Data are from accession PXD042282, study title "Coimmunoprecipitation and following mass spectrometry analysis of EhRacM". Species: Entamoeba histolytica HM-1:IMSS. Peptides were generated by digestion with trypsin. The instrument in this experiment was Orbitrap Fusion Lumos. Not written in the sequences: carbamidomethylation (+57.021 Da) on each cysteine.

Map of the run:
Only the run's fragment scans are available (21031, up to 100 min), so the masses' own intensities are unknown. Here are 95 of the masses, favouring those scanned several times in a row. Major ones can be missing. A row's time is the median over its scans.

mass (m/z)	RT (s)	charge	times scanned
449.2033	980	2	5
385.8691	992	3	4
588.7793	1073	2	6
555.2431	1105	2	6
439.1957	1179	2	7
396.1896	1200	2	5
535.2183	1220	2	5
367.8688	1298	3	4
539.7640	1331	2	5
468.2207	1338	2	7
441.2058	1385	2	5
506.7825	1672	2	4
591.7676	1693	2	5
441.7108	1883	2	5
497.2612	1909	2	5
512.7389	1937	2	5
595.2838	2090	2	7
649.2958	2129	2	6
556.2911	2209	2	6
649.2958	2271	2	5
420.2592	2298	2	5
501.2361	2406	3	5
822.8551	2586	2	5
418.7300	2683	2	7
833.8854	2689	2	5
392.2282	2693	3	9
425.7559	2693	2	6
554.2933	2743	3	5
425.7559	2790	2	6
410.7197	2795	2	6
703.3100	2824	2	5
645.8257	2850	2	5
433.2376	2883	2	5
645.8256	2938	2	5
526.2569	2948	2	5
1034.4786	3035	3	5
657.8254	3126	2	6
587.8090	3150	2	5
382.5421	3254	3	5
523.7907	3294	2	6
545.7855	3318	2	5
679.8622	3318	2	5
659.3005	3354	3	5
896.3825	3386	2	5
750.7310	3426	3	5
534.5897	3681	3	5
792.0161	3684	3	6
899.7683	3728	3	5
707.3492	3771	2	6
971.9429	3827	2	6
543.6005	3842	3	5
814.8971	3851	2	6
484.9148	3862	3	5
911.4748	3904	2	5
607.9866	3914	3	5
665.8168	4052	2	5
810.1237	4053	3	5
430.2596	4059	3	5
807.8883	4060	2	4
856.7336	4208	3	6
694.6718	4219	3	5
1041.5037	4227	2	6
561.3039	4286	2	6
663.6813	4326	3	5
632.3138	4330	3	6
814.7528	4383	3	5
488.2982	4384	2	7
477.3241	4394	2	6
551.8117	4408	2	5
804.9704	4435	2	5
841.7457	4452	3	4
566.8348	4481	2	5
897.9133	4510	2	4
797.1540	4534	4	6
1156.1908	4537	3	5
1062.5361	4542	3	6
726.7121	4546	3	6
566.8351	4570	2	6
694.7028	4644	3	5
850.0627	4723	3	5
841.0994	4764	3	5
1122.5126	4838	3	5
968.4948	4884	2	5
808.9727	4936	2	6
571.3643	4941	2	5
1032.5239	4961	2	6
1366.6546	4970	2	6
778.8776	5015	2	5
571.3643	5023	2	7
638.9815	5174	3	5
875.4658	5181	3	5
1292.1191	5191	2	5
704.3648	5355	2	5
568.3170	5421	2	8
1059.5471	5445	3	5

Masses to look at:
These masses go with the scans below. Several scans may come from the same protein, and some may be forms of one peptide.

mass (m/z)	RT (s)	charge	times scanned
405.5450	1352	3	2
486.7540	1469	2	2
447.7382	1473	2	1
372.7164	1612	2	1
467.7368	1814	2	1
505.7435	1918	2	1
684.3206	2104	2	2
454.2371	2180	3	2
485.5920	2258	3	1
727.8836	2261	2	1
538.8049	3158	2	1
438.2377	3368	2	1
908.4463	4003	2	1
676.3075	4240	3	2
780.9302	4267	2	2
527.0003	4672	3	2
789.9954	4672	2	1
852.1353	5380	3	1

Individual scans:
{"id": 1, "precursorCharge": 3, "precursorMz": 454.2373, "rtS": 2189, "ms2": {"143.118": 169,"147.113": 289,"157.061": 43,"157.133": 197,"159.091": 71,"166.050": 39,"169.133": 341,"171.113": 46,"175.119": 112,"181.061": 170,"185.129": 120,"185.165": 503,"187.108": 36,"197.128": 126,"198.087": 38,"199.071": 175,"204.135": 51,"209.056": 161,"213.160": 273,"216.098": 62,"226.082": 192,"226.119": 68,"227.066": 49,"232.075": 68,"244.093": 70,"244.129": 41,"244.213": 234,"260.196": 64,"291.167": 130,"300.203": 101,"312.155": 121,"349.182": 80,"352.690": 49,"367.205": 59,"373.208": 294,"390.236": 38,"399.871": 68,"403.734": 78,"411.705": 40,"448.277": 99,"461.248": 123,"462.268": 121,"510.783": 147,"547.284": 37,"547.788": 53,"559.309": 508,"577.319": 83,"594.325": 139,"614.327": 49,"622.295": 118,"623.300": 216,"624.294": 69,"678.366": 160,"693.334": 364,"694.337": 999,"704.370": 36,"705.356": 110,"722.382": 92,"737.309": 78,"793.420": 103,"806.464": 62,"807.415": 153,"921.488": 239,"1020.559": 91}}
Assignments: 147.113 = y1 +K, 260.196 = y2 +L, 448.277 = y4 +ST, 577.319 = y5 +E, 678.366 = y6 +T, 806.464 = y7 +K, 403.734 = y7²⁺, 921.488 = y8 +D, 461.248 = y8²⁺, 1020.559 = y9 +V, 510.783 = y9²⁺, 559.309 = y10²⁺ +P, 373.208 = y10³⁺, 244.093 = b2 +EN, 226.082 = b2-H2O, 227.066 = b2-NH3, 216.098 = a2, 312.155 = PVD internal
Possible sequences:
1. ENPVDKTESTLK (high)

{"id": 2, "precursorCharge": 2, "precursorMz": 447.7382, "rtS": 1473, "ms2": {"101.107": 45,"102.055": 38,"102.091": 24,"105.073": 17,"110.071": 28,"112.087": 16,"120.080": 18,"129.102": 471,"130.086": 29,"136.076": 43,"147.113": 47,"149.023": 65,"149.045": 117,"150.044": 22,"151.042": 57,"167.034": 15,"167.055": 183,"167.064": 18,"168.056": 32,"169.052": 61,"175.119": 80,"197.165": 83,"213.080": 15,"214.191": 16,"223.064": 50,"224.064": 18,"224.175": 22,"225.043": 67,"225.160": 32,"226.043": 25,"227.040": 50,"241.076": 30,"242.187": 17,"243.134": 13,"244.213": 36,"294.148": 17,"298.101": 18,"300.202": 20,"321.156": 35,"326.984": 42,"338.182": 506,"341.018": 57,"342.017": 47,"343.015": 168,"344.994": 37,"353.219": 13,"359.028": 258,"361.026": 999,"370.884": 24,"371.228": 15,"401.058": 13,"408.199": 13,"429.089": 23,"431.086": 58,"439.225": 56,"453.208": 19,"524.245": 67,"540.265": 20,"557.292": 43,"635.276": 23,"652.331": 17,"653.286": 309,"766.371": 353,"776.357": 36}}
Assignments: 175.119 = y1 +R, 338.182 = y2 +Y, 453.208 = y3 +D, 524.245 = y4 +A, 653.286 = y5 +E, 766.371 = y6 +L, 242.187 = b2 +KL, 371.228 = b3 +E, 557.292 = b5 +AD, 321.156 = y2-NH3, 635.276 = y5-H2O, 224.175 = b2-H2O, 225.160 = b2-NH3, 353.219 = b3-H2O, 540.265 = b5-NH3, 101.107 = a1, 214.191 = a2, 439.225 = p-NH3²⁺, 102.055 = Imm-E, 112.087 = Imm-R-NH3, 136.076 = Imm-Y
Possible sequences:
1. KLEADYR (high)

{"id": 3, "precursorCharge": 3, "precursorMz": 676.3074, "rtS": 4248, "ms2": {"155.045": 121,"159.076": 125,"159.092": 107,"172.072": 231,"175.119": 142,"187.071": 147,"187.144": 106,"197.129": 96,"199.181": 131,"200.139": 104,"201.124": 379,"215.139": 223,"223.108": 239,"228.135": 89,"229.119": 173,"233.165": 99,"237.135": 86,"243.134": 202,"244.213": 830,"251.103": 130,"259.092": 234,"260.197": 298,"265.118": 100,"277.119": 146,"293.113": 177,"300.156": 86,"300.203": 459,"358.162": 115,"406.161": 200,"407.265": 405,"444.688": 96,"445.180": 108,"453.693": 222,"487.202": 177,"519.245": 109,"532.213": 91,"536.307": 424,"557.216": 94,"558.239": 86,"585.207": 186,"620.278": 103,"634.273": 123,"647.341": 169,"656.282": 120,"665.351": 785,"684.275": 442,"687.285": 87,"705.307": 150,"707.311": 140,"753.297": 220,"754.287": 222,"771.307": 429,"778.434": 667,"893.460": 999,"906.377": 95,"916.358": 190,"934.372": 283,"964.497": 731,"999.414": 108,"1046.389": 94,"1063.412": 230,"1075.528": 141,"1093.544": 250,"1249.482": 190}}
Assignments: 260.197 = y2 +IK, 407.265 = y3 +F, 536.307 = y4 +E, 665.351 = y5 +E, 778.434 = y6 +L, 893.460 = y7 +D, 964.497 = y8 +A, 1093.544 = y9 +E, 172.072 = b2 +GN, 585.207 = b5 +M(ox)EH, 684.275 = b6 +V, 771.307 = b7 +S, 934.372 = b8 +Y, 1063.412 = b9 +E, 532.213 = b9²⁺, 1249.482 = b11 +AD, 647.341 = y5-H2O, 1075.528 = y9-H2O, 155.045 = b2-NH3, 620.278 = b6-CH4SO, 707.311 = b7-CH4SO, 753.297 = b7-H2O, 754.287 = b7-NH3, 916.358 = b8-H2O, 999.414 = b9-CH4SO, 1046.389 = b9-NH3, 557.216 = a5, 656.282 = a6, 906.377 = a8, 159.076 = AD-CO internal, 187.071 = AD internal, 201.124 = DL-CO internal, 215.139 = LE-CO internal, 223.108 = SY-CO internal, 229.119 = DL internal, 237.135 = HV internal, 243.134 = LE internal, 251.103 = SY internal, 259.092 = EE internal, 265.118 = YE-CO internal, 277.119 = EF internal, 293.113 = YE internal, 300.156 = ADL internal, 358.162 = DLE internal, 406.161 = EEF internal, 487.202 = DLEE internal, 519.245 = LEEF internal
Possible sequences:
1. GNM(ox)EHVSYEADLEEFIK (high)

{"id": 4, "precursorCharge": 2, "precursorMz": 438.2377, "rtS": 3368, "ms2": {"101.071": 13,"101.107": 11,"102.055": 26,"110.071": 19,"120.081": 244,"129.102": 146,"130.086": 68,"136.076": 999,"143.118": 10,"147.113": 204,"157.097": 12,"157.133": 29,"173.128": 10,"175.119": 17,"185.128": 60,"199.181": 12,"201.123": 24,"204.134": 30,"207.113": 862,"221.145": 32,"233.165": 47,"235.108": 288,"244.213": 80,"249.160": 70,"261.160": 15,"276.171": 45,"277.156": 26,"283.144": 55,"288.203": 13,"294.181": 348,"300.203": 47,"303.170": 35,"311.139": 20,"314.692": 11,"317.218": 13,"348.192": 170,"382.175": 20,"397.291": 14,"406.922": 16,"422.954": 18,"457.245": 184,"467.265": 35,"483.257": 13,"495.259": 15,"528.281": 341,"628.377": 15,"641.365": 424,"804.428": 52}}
Assignments: 147.113 = y1 +K, 294.181 = y2 +F, 457.245 = y3 +Y, 528.281 = y4 +A, 641.365 = y5 +I, 804.428 = y6 +Y, 235.108 = b2 +AY, 348.192 = b3 +I, 129.102 = y1-H2O, 130.086 = y1-NH3, 276.171 = y2-H2O, 277.156 = y2-NH3, 207.113 = a2, 157.133 = IA-CO internal, 185.128 = IA internal, 283.144 = YF-CO internal, 311.139 = YF internal, 382.175 = AYF internal, 495.259 = IAYF internal, 101.107 = Imm-K, 120.081 = Imm-F, 136.076 = Imm-Y
Possible sequences:
1. AYIAYFK (high)

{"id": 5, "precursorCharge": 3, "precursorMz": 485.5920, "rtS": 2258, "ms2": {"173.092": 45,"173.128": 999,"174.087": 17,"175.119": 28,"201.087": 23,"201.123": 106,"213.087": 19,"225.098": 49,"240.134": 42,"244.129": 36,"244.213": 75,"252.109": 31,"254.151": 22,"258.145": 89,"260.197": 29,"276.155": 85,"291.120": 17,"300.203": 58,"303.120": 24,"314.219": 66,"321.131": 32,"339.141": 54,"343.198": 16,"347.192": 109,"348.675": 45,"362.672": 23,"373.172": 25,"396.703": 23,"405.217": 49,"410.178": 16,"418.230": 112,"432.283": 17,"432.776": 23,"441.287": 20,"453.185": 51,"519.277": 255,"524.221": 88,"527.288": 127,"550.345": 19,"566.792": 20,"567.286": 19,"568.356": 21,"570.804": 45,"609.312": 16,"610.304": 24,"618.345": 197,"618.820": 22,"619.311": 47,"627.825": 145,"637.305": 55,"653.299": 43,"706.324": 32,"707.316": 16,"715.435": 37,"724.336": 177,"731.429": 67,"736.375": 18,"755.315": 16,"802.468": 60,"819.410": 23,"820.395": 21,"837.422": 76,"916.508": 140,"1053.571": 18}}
Assignments: 276.155 = y2 +EK, 347.192 = y3 +A, 418.230 = y4 +A, 519.277 = y5 +T, 618.345 = y6 +V, 731.429 = y7 +L, 802.468 = y8 +A, 916.508 = y9 +N, 1053.571 = y10 +H, 527.288 = y10²⁺, 570.804 = y11²⁺ +S, 627.825 = y12²⁺ +N, 201.123 = b2 +SI, 653.299 = b6, 724.336 = b7 +A, 362.672 = b7²⁺, 837.422 = b8 +L, 258.145 = y2-H2O, 618.820 = y12-H2O²⁺, 619.311 = y12-NH3²⁺, 706.324 = b7-H2O, 707.316 = b7-NH3, 819.410 = b8-H2O, 820.395 = b8-NH3, 173.128 = a2, 173.092 = TA internal, 201.087 = AE internal, 225.098 = SH internal, 244.129 = TAA internal, 252.109 = HN internal, 321.131 = NSH-H2O internal, 339.141 = NSH internal, 343.198 = VTAA internal, 373.172 = TAAE internal, 410.178 = SHNA internal, 453.185 = NSHN internal
Possible sequences:
1. SINSHNALVTAAEK (high)

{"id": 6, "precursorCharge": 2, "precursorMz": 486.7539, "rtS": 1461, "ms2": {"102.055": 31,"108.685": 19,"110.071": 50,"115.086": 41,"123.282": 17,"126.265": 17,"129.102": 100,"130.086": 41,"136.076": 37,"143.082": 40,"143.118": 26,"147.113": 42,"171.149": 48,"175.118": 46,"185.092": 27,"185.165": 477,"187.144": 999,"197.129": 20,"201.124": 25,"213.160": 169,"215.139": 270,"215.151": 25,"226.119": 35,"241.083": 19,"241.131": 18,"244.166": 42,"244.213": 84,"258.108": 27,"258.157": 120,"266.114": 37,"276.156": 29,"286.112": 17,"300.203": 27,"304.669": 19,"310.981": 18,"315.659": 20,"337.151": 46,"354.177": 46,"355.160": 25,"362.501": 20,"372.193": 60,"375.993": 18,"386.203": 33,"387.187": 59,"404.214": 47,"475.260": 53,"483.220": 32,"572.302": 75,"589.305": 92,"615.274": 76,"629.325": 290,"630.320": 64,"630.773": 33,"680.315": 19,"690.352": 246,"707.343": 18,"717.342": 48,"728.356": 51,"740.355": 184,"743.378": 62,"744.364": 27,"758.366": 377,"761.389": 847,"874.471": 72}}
Assignments: 147.113 = y1 +K, 276.156 = y2 +E, 404.214 = y3 +Q, 572.302 = y5 +PA, 629.325 = y6 +G, 758.366 = y7 +E, 215.139 = b2 +TL, 129.102 = y1-H2O, 130.086 = y1-NH3, 386.203 = y3-H2O, 387.187 = y3-NH3, 740.355 = y7-H2O, 197.129 = b2-H2O, 187.144 = a2, 226.119 = GPA internal, 258.108 = QE internal, 354.177 = GPAQ internal, 355.160 = EGPA internal, 102.055 = Imm-E
Possible sequences:
1. TLEGPAQEK (high)

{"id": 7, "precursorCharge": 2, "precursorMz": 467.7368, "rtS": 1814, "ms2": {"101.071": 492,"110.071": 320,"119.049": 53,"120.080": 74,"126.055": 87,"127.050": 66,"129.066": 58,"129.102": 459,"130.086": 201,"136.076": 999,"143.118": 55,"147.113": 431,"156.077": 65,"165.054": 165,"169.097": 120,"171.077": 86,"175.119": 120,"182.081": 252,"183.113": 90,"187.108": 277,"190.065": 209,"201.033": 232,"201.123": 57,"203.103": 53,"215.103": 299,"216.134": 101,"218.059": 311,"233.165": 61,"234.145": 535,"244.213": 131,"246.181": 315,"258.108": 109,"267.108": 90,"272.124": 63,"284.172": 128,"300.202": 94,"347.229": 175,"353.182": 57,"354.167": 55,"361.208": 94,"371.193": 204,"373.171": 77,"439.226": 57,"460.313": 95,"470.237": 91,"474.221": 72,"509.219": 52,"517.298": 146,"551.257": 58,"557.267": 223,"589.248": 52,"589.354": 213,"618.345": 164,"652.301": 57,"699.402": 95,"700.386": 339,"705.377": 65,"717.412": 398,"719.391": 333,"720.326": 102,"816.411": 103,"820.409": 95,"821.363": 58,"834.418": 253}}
Assignments: 147.113 = y1 +K, 234.145 = y2 +S, 347.229 = y3 +I, 460.313 = y4 +L, 589.354 = y5 +E, 717.412 = y6 +Q, 439.226 = y7²⁺ +C, 218.059 = b2 +GC, 129.102 = y1-H2O, 130.086 = y1-NH3, 216.134 = y2-H2O, 699.402 = y6-H2O, 700.386 = y6-NH3, 190.065 = a2, 353.182 = QEL-H2O internal, 371.193 = QEL internal, 101.071 = Imm-Q
Possible sequences:
1. GCQELISK (high)
Likely interfering peptide: VDTTGVDVK (2+), giving 215.103 = b2, 246.181 = y2, 361.208 = y3, 474.221 = b5, 517.298 = y5, 618.345 = y6, 719.391 = y7, 834.418 = y8

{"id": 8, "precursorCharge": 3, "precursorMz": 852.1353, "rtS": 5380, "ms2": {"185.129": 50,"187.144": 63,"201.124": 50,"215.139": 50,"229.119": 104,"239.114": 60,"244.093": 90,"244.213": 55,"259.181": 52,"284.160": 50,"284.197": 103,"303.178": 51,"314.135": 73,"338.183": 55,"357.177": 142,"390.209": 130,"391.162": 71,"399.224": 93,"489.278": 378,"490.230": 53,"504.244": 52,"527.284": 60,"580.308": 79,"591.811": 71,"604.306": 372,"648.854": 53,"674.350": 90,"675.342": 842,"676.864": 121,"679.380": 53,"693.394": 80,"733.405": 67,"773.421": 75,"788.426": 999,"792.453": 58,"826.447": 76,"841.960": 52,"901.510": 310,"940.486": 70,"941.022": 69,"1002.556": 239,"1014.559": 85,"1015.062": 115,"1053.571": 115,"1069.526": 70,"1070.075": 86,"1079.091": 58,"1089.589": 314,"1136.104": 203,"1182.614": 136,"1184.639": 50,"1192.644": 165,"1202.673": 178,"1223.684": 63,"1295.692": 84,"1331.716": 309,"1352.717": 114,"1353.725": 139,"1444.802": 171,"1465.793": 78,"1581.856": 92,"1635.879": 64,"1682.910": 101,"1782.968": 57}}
Assignments: 303.178 = y2 +QR, 390.209 = y3 +S, 489.278 = y4 +V, 604.306 = y5 +D, 675.342 = y6 +A, 788.426 = y7 +I, 901.510 = y8 +I, 1002.556 = y9 +T, 1089.589 = y10 +S, 1202.673 = y11 +L, 1331.716 = y12 +E, 1444.802 = y13 +I, 1581.856 = y14 +H, 1682.910 = y15 +T, 841.960 = y15²⁺, 941.022 = y17²⁺ +VV, 1014.559 = y18²⁺ +F, 1136.104 = y20²⁺ +DQ, 1192.644 = y21²⁺ +L, 284.197 = b3 +AVL, 399.224 = b4 +D, 527.284 = b5 +Q, 674.350 = b6 +F, 773.421 = b7 +V, 1223.684 = b11, 1352.717 = b12 +E, 676.864 = b12²⁺, 1465.793 = b13 +L, 733.405 = b13²⁺, 1070.075 = y19-NH3²⁺, 1635.879 = b15-H2O, 185.129 = IA internal, 187.144 = TI-CO internal, 201.124 = VT internal, 215.139 = TI internal, 229.119 = LD internal, 239.114 = TH internal, 244.093 = DQ internal, 338.183 = VTH internal, 357.177 = LDQ internal, 391.162 = DQF internal, 490.230 = DQFV internal, 504.244 = LDQF internal, 1015.062 = y18²⁺ iso1, 1353.725 = b12 iso1
Possible sequences:
1. AVLDQFVVTHIELSTIIADVSQR (high)

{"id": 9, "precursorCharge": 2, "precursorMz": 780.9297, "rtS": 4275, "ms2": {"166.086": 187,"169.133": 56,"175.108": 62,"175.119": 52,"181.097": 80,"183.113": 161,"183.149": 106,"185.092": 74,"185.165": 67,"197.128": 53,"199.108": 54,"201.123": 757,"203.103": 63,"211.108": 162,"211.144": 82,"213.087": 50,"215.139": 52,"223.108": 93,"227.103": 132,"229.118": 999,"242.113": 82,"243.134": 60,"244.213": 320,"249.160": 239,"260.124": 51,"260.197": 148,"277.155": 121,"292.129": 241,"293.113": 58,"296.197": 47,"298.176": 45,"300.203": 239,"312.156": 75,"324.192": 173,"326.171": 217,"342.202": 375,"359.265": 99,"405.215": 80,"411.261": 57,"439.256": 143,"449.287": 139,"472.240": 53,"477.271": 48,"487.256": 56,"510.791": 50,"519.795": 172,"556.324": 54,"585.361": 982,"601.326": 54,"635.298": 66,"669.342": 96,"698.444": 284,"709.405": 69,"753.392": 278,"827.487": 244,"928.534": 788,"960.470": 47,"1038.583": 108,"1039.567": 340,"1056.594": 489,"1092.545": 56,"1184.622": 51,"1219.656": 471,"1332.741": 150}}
Assignments: 260.197 = y2 +LK, 359.265 = y3 +V, 585.361 = y5 +PE, 698.444 = y6 +L, 827.487 = y7 +E, 928.534 = y8 +T, 1056.594 = y9 +Q, 1219.656 = y10 +Y, 1332.741 = y11 +L, 229.118 = b2 +EV, 342.202 = b3 +L, 1038.583 = y9-H2O, 1039.567 = y9-NH3, 519.795 = y9-H2O²⁺, 601.326 = y10-H2O²⁺, 211.108 = b2-H2O, 324.192 = b3-H2O, 487.256 = b4-H2O, 201.123 = a2, 183.149 = LP-CO internal, 199.108 = PE-CO internal, 211.144 = LP internal, 215.139 = EL-CO internal, 227.103 = PE internal, 243.134 = EL internal, 249.160 = LY-CO internal, 277.155 = LY internal, 292.129 = YQ internal, 326.171 = PEV internal, 405.215 = LYQ internal, 439.256 = LPEV internal, 472.240 = QTEL internal
Possible sequences:
1. EVLYQTELPEVLK (high)

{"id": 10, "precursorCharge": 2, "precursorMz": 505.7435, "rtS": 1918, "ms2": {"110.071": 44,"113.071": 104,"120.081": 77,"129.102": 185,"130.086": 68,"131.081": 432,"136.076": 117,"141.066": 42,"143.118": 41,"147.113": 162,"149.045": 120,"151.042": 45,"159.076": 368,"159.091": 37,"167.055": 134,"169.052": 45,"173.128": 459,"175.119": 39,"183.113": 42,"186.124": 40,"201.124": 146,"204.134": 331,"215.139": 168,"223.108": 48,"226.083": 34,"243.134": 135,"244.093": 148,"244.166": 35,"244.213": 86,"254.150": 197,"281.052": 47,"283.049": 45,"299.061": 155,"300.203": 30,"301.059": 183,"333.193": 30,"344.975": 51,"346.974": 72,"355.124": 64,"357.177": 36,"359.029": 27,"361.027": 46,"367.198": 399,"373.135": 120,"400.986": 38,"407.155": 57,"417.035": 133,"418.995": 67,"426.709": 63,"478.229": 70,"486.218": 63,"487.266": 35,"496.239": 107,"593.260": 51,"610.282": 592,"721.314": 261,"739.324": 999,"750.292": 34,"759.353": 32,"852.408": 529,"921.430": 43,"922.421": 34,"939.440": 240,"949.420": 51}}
Assignments: 147.113 = y1 +K, 204.134 = y2 +G, 367.198 = y3 +Y, 496.239 = y4 +E, 610.282 = y5 +N, 739.324 = y6 +E, 852.408 = y7 +L, 426.709 = y7²⁺, 939.440 = y8 +S, 159.076 = b2 +AS, 129.102 = y1-H2O, 130.086 = y1-NH3, 186.124 = y2-H2O, 478.229 = y4-H2O, 593.260 = y5-NH3, 721.314 = y6-H2O, 921.430 = y8-H2O, 922.421 = y8-NH3, 141.066 = b2-H2O, 254.150 = b3-H2O, 131.081 = a2, 244.166 = a3, 173.128 = SL-CO internal, 183.113 = SL-H2O internal, 201.124 = SL internal, 215.139 = LE-CO internal, 226.083 = EN-H2O internal, 243.134 = LE internal, 244.093 = EN internal, 355.124 = ENE-H2O internal, 357.177 = LEN internal, 373.135 = ENE internal, 407.155 = NEY internal, 486.218 = LENE internal, 136.076 = Imm-Y
Possible sequences:
1. ASLENEYGK (high)

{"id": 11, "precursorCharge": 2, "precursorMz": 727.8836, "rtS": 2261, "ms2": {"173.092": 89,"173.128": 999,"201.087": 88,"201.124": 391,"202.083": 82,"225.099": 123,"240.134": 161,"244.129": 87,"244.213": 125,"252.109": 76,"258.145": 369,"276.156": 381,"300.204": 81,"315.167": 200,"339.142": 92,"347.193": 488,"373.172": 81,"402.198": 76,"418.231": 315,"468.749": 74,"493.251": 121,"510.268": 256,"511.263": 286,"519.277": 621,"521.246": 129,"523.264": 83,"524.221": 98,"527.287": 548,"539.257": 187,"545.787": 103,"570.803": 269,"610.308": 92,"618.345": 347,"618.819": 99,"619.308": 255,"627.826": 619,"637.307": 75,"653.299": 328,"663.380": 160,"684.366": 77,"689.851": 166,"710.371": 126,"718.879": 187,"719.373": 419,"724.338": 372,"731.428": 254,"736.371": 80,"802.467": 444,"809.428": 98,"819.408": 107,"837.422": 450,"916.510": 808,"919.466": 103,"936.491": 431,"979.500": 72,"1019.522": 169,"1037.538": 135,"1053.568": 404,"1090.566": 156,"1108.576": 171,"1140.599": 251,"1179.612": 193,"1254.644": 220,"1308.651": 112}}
The same neutral mass as scan 5, in a different charge state and at about the same time. Shared peaks include that scan's y6, y7, y8, y9, y10, y10²⁺, y11²⁺ and y12²⁺.
Assignments: 276.156 = y2 +EK, 347.193 = y3 +A, 418.231 = y4 +A, 519.277 = y5 +T, 618.345 = y6 +V, 731.428 = y7 +L, 802.467 = y8 +A, 916.510 = y9 +N, 1053.568 = y10 +H, 527.287 = y10²⁺, 1140.599 = y11 +S, 570.803 = y11²⁺, 1254.644 = y12 +N, 627.826 = y12²⁺, 684.366 = y13²⁺ +I, 201.124 = b2 +SI, 315.167 = b3 +N, 402.198 = b4 +S, 539.257 = b5 +H, 653.299 = b6 +N, 724.338 = b7 +A, 837.422 = b8 +L, 936.491 = b9 +V, 468.749 = b9²⁺, 1037.538 = b10 +T, 1108.576 = b11 +A, 1179.612 = b12 +A, 1308.651 = b13 +E, 258.145 = y2-H2O, 618.819 = y12-H2O²⁺, 619.308 = y12-NH3²⁺, 521.246 = b5-H2O, 819.408 = b8-H2O, 919.466 = b9-NH3, 1019.522 = b10-H2O, 510.268 = b10-H2O²⁺, 1090.566 = b11-H2O, 545.787 = b11-H2O²⁺, 173.128 = a2, 511.263 = a5, 809.428 = a8, 718.879 = p-H2O²⁺, 719.373 = p-NH3²⁺, 173.092 = TA internal, 201.087 = AE internal, 202.083 = NS internal, 225.099 = SH internal, 244.129 = TAA internal, 252.109 = HN internal, 339.142 = NSH internal, 373.172 = TAAE internal
Possible sequences:
1. SINSHNALVTAAEK (high)

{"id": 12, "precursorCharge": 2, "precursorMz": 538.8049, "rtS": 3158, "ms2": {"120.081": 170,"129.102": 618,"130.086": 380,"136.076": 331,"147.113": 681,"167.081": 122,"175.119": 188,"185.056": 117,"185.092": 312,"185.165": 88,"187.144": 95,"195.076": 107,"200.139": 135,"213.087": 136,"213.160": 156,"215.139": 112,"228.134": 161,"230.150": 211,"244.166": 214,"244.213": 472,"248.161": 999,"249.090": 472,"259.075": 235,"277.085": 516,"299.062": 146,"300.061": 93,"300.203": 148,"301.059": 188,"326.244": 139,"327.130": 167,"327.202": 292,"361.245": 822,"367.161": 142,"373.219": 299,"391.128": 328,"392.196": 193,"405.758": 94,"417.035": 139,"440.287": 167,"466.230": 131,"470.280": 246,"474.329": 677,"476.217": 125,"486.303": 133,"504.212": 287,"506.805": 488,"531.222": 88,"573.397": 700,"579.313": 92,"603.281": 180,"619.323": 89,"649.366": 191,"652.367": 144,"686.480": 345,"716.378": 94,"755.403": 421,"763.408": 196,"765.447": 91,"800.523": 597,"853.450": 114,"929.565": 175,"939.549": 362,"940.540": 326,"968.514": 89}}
Assignments: 147.113 = y1 +K, 248.161 = y2 +T, 361.245 = y3 +L, 474.329 = y4 +I, 573.397 = y5 +V, 686.480 = y6 +I, 800.523 = y7 +N, 929.565 = y8 +E, 277.085 = b2 +M(ox)E, 391.128 = b3 +N, 504.212 = b4 +I, 603.281 = b5 +V, 129.102 = y1-H2O, 130.086 = y1-NH3, 230.150 = y2-H2O, 213.087 = b2-CH4SO, 259.075 = b2-H2O, 327.130 = b3-CH4SO, 652.367 = b6-CH4SO, 765.447 = b7-CH4SO, 249.090 = a2, 476.217 = a4, 506.805 = p-CH4SO²⁺, 185.165 = IV-CO internal, 187.144 = LT-CO internal, 200.139 = NI-CO internal, 213.160 = IV internal, 215.139 = LT internal, 228.134 = NI internal, 326.244 = IVI internal, 327.202 = NIV internal, 440.287 = NIVI internal
Possible sequences:
1. M(ox)ENIVILTK (high)
Likely interfering peptide: RPTIGTEVNYLPTR (3+), giving 175.119 = y1, 373.219 = y3, 486.303 = y4, 649.366 = y5, 755.403 = b7, 763.408 = y6, 968.514 = b9

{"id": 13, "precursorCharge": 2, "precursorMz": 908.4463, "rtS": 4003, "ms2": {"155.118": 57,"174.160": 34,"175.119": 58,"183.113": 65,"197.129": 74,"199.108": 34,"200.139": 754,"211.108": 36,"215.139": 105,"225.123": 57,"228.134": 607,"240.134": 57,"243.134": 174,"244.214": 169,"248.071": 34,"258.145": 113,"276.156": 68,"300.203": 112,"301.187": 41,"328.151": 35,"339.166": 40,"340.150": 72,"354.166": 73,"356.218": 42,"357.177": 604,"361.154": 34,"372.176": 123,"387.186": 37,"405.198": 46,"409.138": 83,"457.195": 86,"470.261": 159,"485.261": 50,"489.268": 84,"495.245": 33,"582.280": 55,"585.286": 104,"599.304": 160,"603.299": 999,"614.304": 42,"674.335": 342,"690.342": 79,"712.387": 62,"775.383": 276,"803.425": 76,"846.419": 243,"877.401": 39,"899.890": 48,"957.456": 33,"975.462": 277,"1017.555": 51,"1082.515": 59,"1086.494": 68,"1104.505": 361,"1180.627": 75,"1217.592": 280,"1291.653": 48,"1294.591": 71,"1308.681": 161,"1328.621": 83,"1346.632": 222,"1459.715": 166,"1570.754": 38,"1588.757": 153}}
Assignments: 276.156 = y2 +EK, 405.198 = y3 +E, 603.299 = y5 +PT, 674.335 = y6 +A, 775.383 = y7 +T, 846.419 = y8 +A, 975.462 = y9 +E, 1104.505 = y10 +E, 1217.592 = y11 +L, 1346.632 = y12 +E, 1459.715 = y13 +L, 1588.757 = y14 +E, 228.134 = b2 +NI, 357.177 = b3 +E, 470.261 = b4 +L, 599.304 = b5 +E, 712.387 = b6 +L, 258.145 = y2-H2O, 387.186 = y3-H2O, 585.286 = y5-H2O, 957.456 = y9-H2O, 1086.494 = y10-H2O, 1328.621 = y12-H2O, 1570.754 = y14-H2O, 211.108 = b2-NH3, 339.166 = b3-H2O, 340.150 = b3-NH3, 582.280 = b5-NH3, 200.139 = a2, 199.108 = PT internal, 215.139 = IE-CO internal, 225.123 = IE-H2O internal, 243.134 = IE internal, 328.151 = PTE internal, 354.166 = ELE-H2O internal, 356.218 = IEL internal, 372.176 = ELE internal, 457.195 = PTEE internal, 485.261 = IELE internal
Possible sequences:
1. NIELELEEATAPTEEK (high)

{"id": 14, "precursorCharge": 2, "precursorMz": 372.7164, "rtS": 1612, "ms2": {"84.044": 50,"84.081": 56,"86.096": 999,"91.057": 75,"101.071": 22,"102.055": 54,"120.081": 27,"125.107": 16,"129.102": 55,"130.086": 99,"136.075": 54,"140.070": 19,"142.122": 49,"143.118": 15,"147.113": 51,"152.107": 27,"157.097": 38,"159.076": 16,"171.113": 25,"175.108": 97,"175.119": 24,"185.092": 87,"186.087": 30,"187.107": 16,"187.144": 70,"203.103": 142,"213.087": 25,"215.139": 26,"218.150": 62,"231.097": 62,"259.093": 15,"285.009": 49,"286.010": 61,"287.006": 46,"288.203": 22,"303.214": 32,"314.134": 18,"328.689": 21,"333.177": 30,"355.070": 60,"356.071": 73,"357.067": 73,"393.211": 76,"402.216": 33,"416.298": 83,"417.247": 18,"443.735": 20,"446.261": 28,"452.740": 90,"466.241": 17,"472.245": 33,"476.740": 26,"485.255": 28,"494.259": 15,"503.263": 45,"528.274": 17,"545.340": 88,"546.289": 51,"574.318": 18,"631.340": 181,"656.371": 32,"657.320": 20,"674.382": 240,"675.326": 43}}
Assignments: 147.113 = y1 +K, 218.150 = y2 +A, 333.177 = y3 +D, 446.261 = y4 +L, 574.318 = y5 +Q, 631.340 = y6 +G, 171.113 = b2 +IG, 129.102 = y1-H2O, 130.086 = y1-NH3, 143.118 = a2, 84.044 = Imm-Q-NH3, 84.081 = Imm-K-NH3, 86.096 = Imm-L/I, 101.071 = Imm-Q
Possible sequences:
1. IGQLDAK (high)

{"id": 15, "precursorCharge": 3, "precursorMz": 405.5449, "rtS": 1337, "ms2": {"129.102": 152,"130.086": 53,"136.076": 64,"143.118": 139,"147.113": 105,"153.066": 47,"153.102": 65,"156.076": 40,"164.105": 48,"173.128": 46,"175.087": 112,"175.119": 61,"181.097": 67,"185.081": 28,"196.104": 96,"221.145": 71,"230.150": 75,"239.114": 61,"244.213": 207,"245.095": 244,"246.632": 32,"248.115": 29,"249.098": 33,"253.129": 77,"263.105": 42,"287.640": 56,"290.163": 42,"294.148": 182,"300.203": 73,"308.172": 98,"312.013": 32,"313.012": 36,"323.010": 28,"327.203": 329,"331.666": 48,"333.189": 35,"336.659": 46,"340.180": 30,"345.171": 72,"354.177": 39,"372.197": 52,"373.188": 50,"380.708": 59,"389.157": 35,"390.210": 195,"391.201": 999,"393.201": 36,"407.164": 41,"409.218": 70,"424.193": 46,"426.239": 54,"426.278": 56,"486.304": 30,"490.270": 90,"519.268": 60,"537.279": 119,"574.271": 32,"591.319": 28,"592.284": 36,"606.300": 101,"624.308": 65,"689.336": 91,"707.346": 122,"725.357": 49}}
Assignments: 147.113 = y1 +K, 294.148 = y2 +M(ox), 391.201 = y3 +P, 196.104 = y3²⁺, 490.270 = y4 +V, 591.319 = y5 +T, 308.172 = b3 +GIH, 409.218 = b4 +T, 537.279 = b5 +Q, 624.308 = b6 +S, 725.357 = b7 +T, 129.102 = y1-H2O, 130.086 = y1-NH3, 230.150 = y2-CH4SO, 327.203 = y3-CH4SO, 373.188 = y3-H2O, 164.105 = y3-CH4SO²⁺, 153.102 = b2-H2O, 290.163 = b3-H2O, 519.268 = b5-H2O, 606.300 = b6-H2O, 707.346 = b7-H2O, 354.177 = b7-H2O²⁺, 143.118 = a2, 239.114 = HT internal, 245.095 = PM(ox) internal
Possible sequences:
1. GIHTQSTVPM(ox)K (high)

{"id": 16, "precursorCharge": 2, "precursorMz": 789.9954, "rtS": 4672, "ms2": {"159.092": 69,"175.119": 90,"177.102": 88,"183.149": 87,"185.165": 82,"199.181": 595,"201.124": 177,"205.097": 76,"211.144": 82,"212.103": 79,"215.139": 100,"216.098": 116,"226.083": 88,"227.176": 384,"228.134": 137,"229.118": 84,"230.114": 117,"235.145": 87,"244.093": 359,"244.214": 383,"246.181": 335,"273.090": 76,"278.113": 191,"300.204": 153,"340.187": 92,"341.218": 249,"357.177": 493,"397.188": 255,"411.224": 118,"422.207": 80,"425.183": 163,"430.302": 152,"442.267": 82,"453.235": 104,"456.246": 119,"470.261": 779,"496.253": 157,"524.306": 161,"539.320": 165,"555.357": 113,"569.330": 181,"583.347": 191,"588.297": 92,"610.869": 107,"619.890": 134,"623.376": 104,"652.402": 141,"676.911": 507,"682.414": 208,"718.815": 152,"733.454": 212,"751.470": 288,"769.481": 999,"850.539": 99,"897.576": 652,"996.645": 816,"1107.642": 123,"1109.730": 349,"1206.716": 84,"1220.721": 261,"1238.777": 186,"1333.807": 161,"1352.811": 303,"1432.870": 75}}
Assignments: 246.181 = y2 +VK, 430.302 = y4 +AL, 769.481 = y7 +PLE, 897.576 = y8 +K, 996.645 = y9 +V, 1109.730 = y10 +I, 1238.777 = y11 +E, 619.890 = y11²⁺, 1352.811 = y12 +N, 676.911 = y12²⁺, 733.454 = y13²⁺ +L, 227.176 = b2 +IL, 341.218 = b3 +N, 470.261 = b4 +E, 583.347 = b5 +I, 682.414 = b6 +V, 1220.721 = b11, 610.869 = b11²⁺, 1333.807 = b12 +L, 1432.870 = b13 +V, 751.470 = y7-H2O, 453.235 = b4-NH3, 199.181 = a2, 442.267 = a4, 183.149 = PL-CO internal, 211.144 = PL internal, 216.098 = NE-CO internal, 226.083 = NE-H2O internal, 228.134 = LN internal, 244.093 = NE internal, 340.187 = PLE internal, 357.177 = LNE internal, 411.224 = PLEA internal, 456.246 = NEIV internal, 524.306 = PLEAL internal, 623.376 = PLEALV internal
Possible sequences:
1. ILNEIVKPLEALVK (high)

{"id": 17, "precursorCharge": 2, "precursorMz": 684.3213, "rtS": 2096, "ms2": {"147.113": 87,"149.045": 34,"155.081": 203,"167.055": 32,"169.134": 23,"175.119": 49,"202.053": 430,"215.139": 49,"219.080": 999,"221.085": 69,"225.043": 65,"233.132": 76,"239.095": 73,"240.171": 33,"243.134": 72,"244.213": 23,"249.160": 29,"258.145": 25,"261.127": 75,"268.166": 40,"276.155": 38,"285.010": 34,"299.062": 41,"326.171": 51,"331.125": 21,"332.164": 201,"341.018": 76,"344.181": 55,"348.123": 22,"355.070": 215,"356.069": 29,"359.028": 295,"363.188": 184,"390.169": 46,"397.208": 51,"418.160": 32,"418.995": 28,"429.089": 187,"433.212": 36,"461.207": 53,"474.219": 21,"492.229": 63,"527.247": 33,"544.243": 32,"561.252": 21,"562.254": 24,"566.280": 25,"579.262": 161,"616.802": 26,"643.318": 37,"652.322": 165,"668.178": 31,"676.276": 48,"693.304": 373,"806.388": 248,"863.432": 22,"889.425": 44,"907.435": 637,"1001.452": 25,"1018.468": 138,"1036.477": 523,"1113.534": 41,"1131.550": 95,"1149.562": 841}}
Assignments: 147.113 = y1 +K, 276.155 = y2 +E, 363.188 = y3 +S, 492.229 = y4 +E, 579.262 = y5 +S, 693.304 = y6 +N, 806.388 = y7 +I, 907.435 = y8 +T, 1036.477 = y9 +E, 1149.562 = y10 +L, 219.080 = b2 +AM(ox), 332.164 = b3 +L, 461.207 = b4 +E, 562.254 = b5 +T, 258.145 = y2-H2O, 474.219 = y4-H2O, 561.252 = y5-H2O, 676.276 = y6-NH3, 889.425 = y8-H2O, 1018.468 = y9-H2O, 1131.550 = y10-H2O, 566.280 = y10-H2O²⁺, 155.081 = b2-CH4SO, 268.166 = b3-CH4SO, 397.208 = b4-CH4SO, 544.243 = b5-H2O, 433.212 = a4, 652.322 = p-CH4SO²⁺, 215.139 = TI internal, 233.132 = M(ox)L-CO internal, 243.134 = LE internal, 261.127 = M(ox)L internal, 326.171 = LET-H2O internal, 331.125 = NSE internal, 344.181 = LET internal, 390.169 = M(ox)LE internal, 418.160 = NSES internal
Possible sequences:
1. AM(ox)LETINSESEK (high)

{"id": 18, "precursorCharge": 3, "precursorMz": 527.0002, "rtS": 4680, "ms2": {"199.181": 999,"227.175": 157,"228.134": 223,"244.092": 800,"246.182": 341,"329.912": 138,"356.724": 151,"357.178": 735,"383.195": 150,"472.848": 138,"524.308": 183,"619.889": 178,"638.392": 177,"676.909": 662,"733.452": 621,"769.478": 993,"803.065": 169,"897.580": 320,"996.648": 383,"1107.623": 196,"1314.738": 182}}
The same neutral mass as scan 16, at another charge and at about the same time. Shared peaks include that scan's b2, y2, y7, y8, y9, y11²⁺, y12²⁺ and y13²⁺.
Assignments: 246.182 = y2 +VK, 769.478 = y7, 897.580 = y8 +K, 996.648 = y9 +V, 619.889 = y11²⁺ +EI, 676.909 = y12²⁺ +N, 733.452 = y13²⁺ +L, 227.175 = b2 +IL, 199.181 = a2, 228.134 = LN internal, 244.092 = NE internal, 357.178 = LNE internal, 524.308 = PLEAL internal
Possible sequences:
1. ILNEIVKPLEALVK (high)

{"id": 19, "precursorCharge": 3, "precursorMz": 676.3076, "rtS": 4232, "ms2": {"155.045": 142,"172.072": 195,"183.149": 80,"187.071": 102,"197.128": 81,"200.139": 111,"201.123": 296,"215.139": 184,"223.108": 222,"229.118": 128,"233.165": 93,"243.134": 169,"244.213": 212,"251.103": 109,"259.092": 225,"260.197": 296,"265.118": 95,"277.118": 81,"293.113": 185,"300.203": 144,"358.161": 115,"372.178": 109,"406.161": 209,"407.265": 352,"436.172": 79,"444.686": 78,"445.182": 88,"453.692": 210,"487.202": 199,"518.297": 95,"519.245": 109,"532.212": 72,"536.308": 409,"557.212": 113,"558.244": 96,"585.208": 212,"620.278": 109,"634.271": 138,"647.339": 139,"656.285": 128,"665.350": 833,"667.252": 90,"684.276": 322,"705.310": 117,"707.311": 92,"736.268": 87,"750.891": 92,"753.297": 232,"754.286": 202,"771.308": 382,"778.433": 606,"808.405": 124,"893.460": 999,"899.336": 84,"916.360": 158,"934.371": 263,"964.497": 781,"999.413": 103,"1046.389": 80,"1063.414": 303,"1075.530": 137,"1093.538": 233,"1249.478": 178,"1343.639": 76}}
Same precursor as scan 3 and at about the same time. Shared peaks include scan 3's y2, y3, y4, y5, y6, y7, y8 and y9.
Assignments: 260.197 = y2 +IK, 407.265 = y3 +F, 536.308 = y4 +E, 665.350 = y5 +E, 778.433 = y6 +L, 893.460 = y7 +D, 964.497 = y8 +A, 1093.538 = y9 +E, 1343.639 = y11 +SY, 172.072 = b2 +GN, 585.208 = b5 +M(ox)EH, 684.276 = b6 +V, 771.308 = b7 +S, 934.371 = b8 +Y, 1063.414 = b9 +E, 532.212 = b9²⁺, 1249.478 = b11 +AD, 518.297 = y4-H2O, 647.339 = y5-H2O, 1075.530 = y9-H2O, 155.045 = b2-NH3, 620.278 = b6-CH4SO, 667.252 = b6-NH3, 707.311 = b7-CH4SO, 753.297 = b7-H2O, 754.286 = b7-NH3, 916.360 = b8-H2O, 999.413 = b9-CH4SO, 1046.389 = b9-NH3, 557.212 = a5, 656.285 = a6, 187.071 = AD internal, 201.123 = DL-CO internal, 215.139 = LE-CO internal, 223.108 = SY-CO internal, 229.118 = DL internal, 243.134 = LE internal, 251.103 = SY internal, 259.092 = EE internal, 265.118 = YE-CO internal, 277.118 = EF internal, 293.113 = YE internal, 358.161 = DLE internal, 372.178 = LEE internal, 406.161 = EEF internal, 487.202 = DLEE internal, 519.245 = LEEF internal
Possible sequences:
1. GNM(ox)EHVSYEADLEEFIK (high)

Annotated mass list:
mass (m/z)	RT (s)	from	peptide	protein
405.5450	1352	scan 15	GIHTQSTVPM(ox)K	F-BAR domain-containing protein (C4M126)
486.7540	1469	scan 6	TLEGPAQEK	F-BAR domain-containing protein (C4M126)
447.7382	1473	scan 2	KLEADYR	F-BAR domain-containing protein (C4M126)
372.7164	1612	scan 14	IGQLDAK	F-BAR domain-containing protein (C4M126)
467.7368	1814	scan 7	GCQELISK	F-BAR domain-containing protein (C4M126)
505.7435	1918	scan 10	ASLENEYGK	F-BAR domain-containing protein (C4M126)
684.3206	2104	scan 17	AM(ox)LETINSESEK	F-BAR domain-containing protein (C4M126)
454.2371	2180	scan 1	ENPVDKTESTLK	F-BAR domain-containing protein (C4M126)
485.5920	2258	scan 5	SINSHNALVTAAEK	F-BAR domain-containing protein (C4M126)
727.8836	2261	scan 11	SINSHNALVTAAEK	F-BAR domain-containing protein (C4M126)
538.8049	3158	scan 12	M(ox)ENIVILTK	F-BAR domain-containing protein (C4M126)
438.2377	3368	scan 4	AYIAYFK	F-BAR domain-containing protein (C4M126)
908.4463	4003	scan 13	NIELELEEATAPTEEK	F-BAR domain-containing protein (C4M126)
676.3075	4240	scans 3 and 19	GNM(ox)EHVSYEADLEEFIK	F-BAR domain-containing protein (C4M126)
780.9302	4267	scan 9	EVLYQTELPEVLK	F-BAR domain-containing protein (C4M126)
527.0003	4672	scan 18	ILNEIVKPLEALVK	F-BAR domain-containing protein (C4M126)
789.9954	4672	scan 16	ILNEIVKPLEALVK	F-BAR domain-containing protein (C4M126)
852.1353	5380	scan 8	AVLDQFVVTHIELSTIIADVSQR	F-BAR domain-containing protein (C4M126)

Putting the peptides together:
- Scans 1, 2, 3, 4, 5, 6, 7, 8, 9, 10, 11, 12, 13, 14, 15, 16, 17, 18 and 19: 16 peptides of F-BAR domain-containing protein (EHI_105210, C4M126). These scans cover residues 18-33, 36-55, 62-85, 97-110, 126-139, 160-168, 173-179, 182-188, 199-219, 226-248, 251-267 and 277-292 of its 333 residues.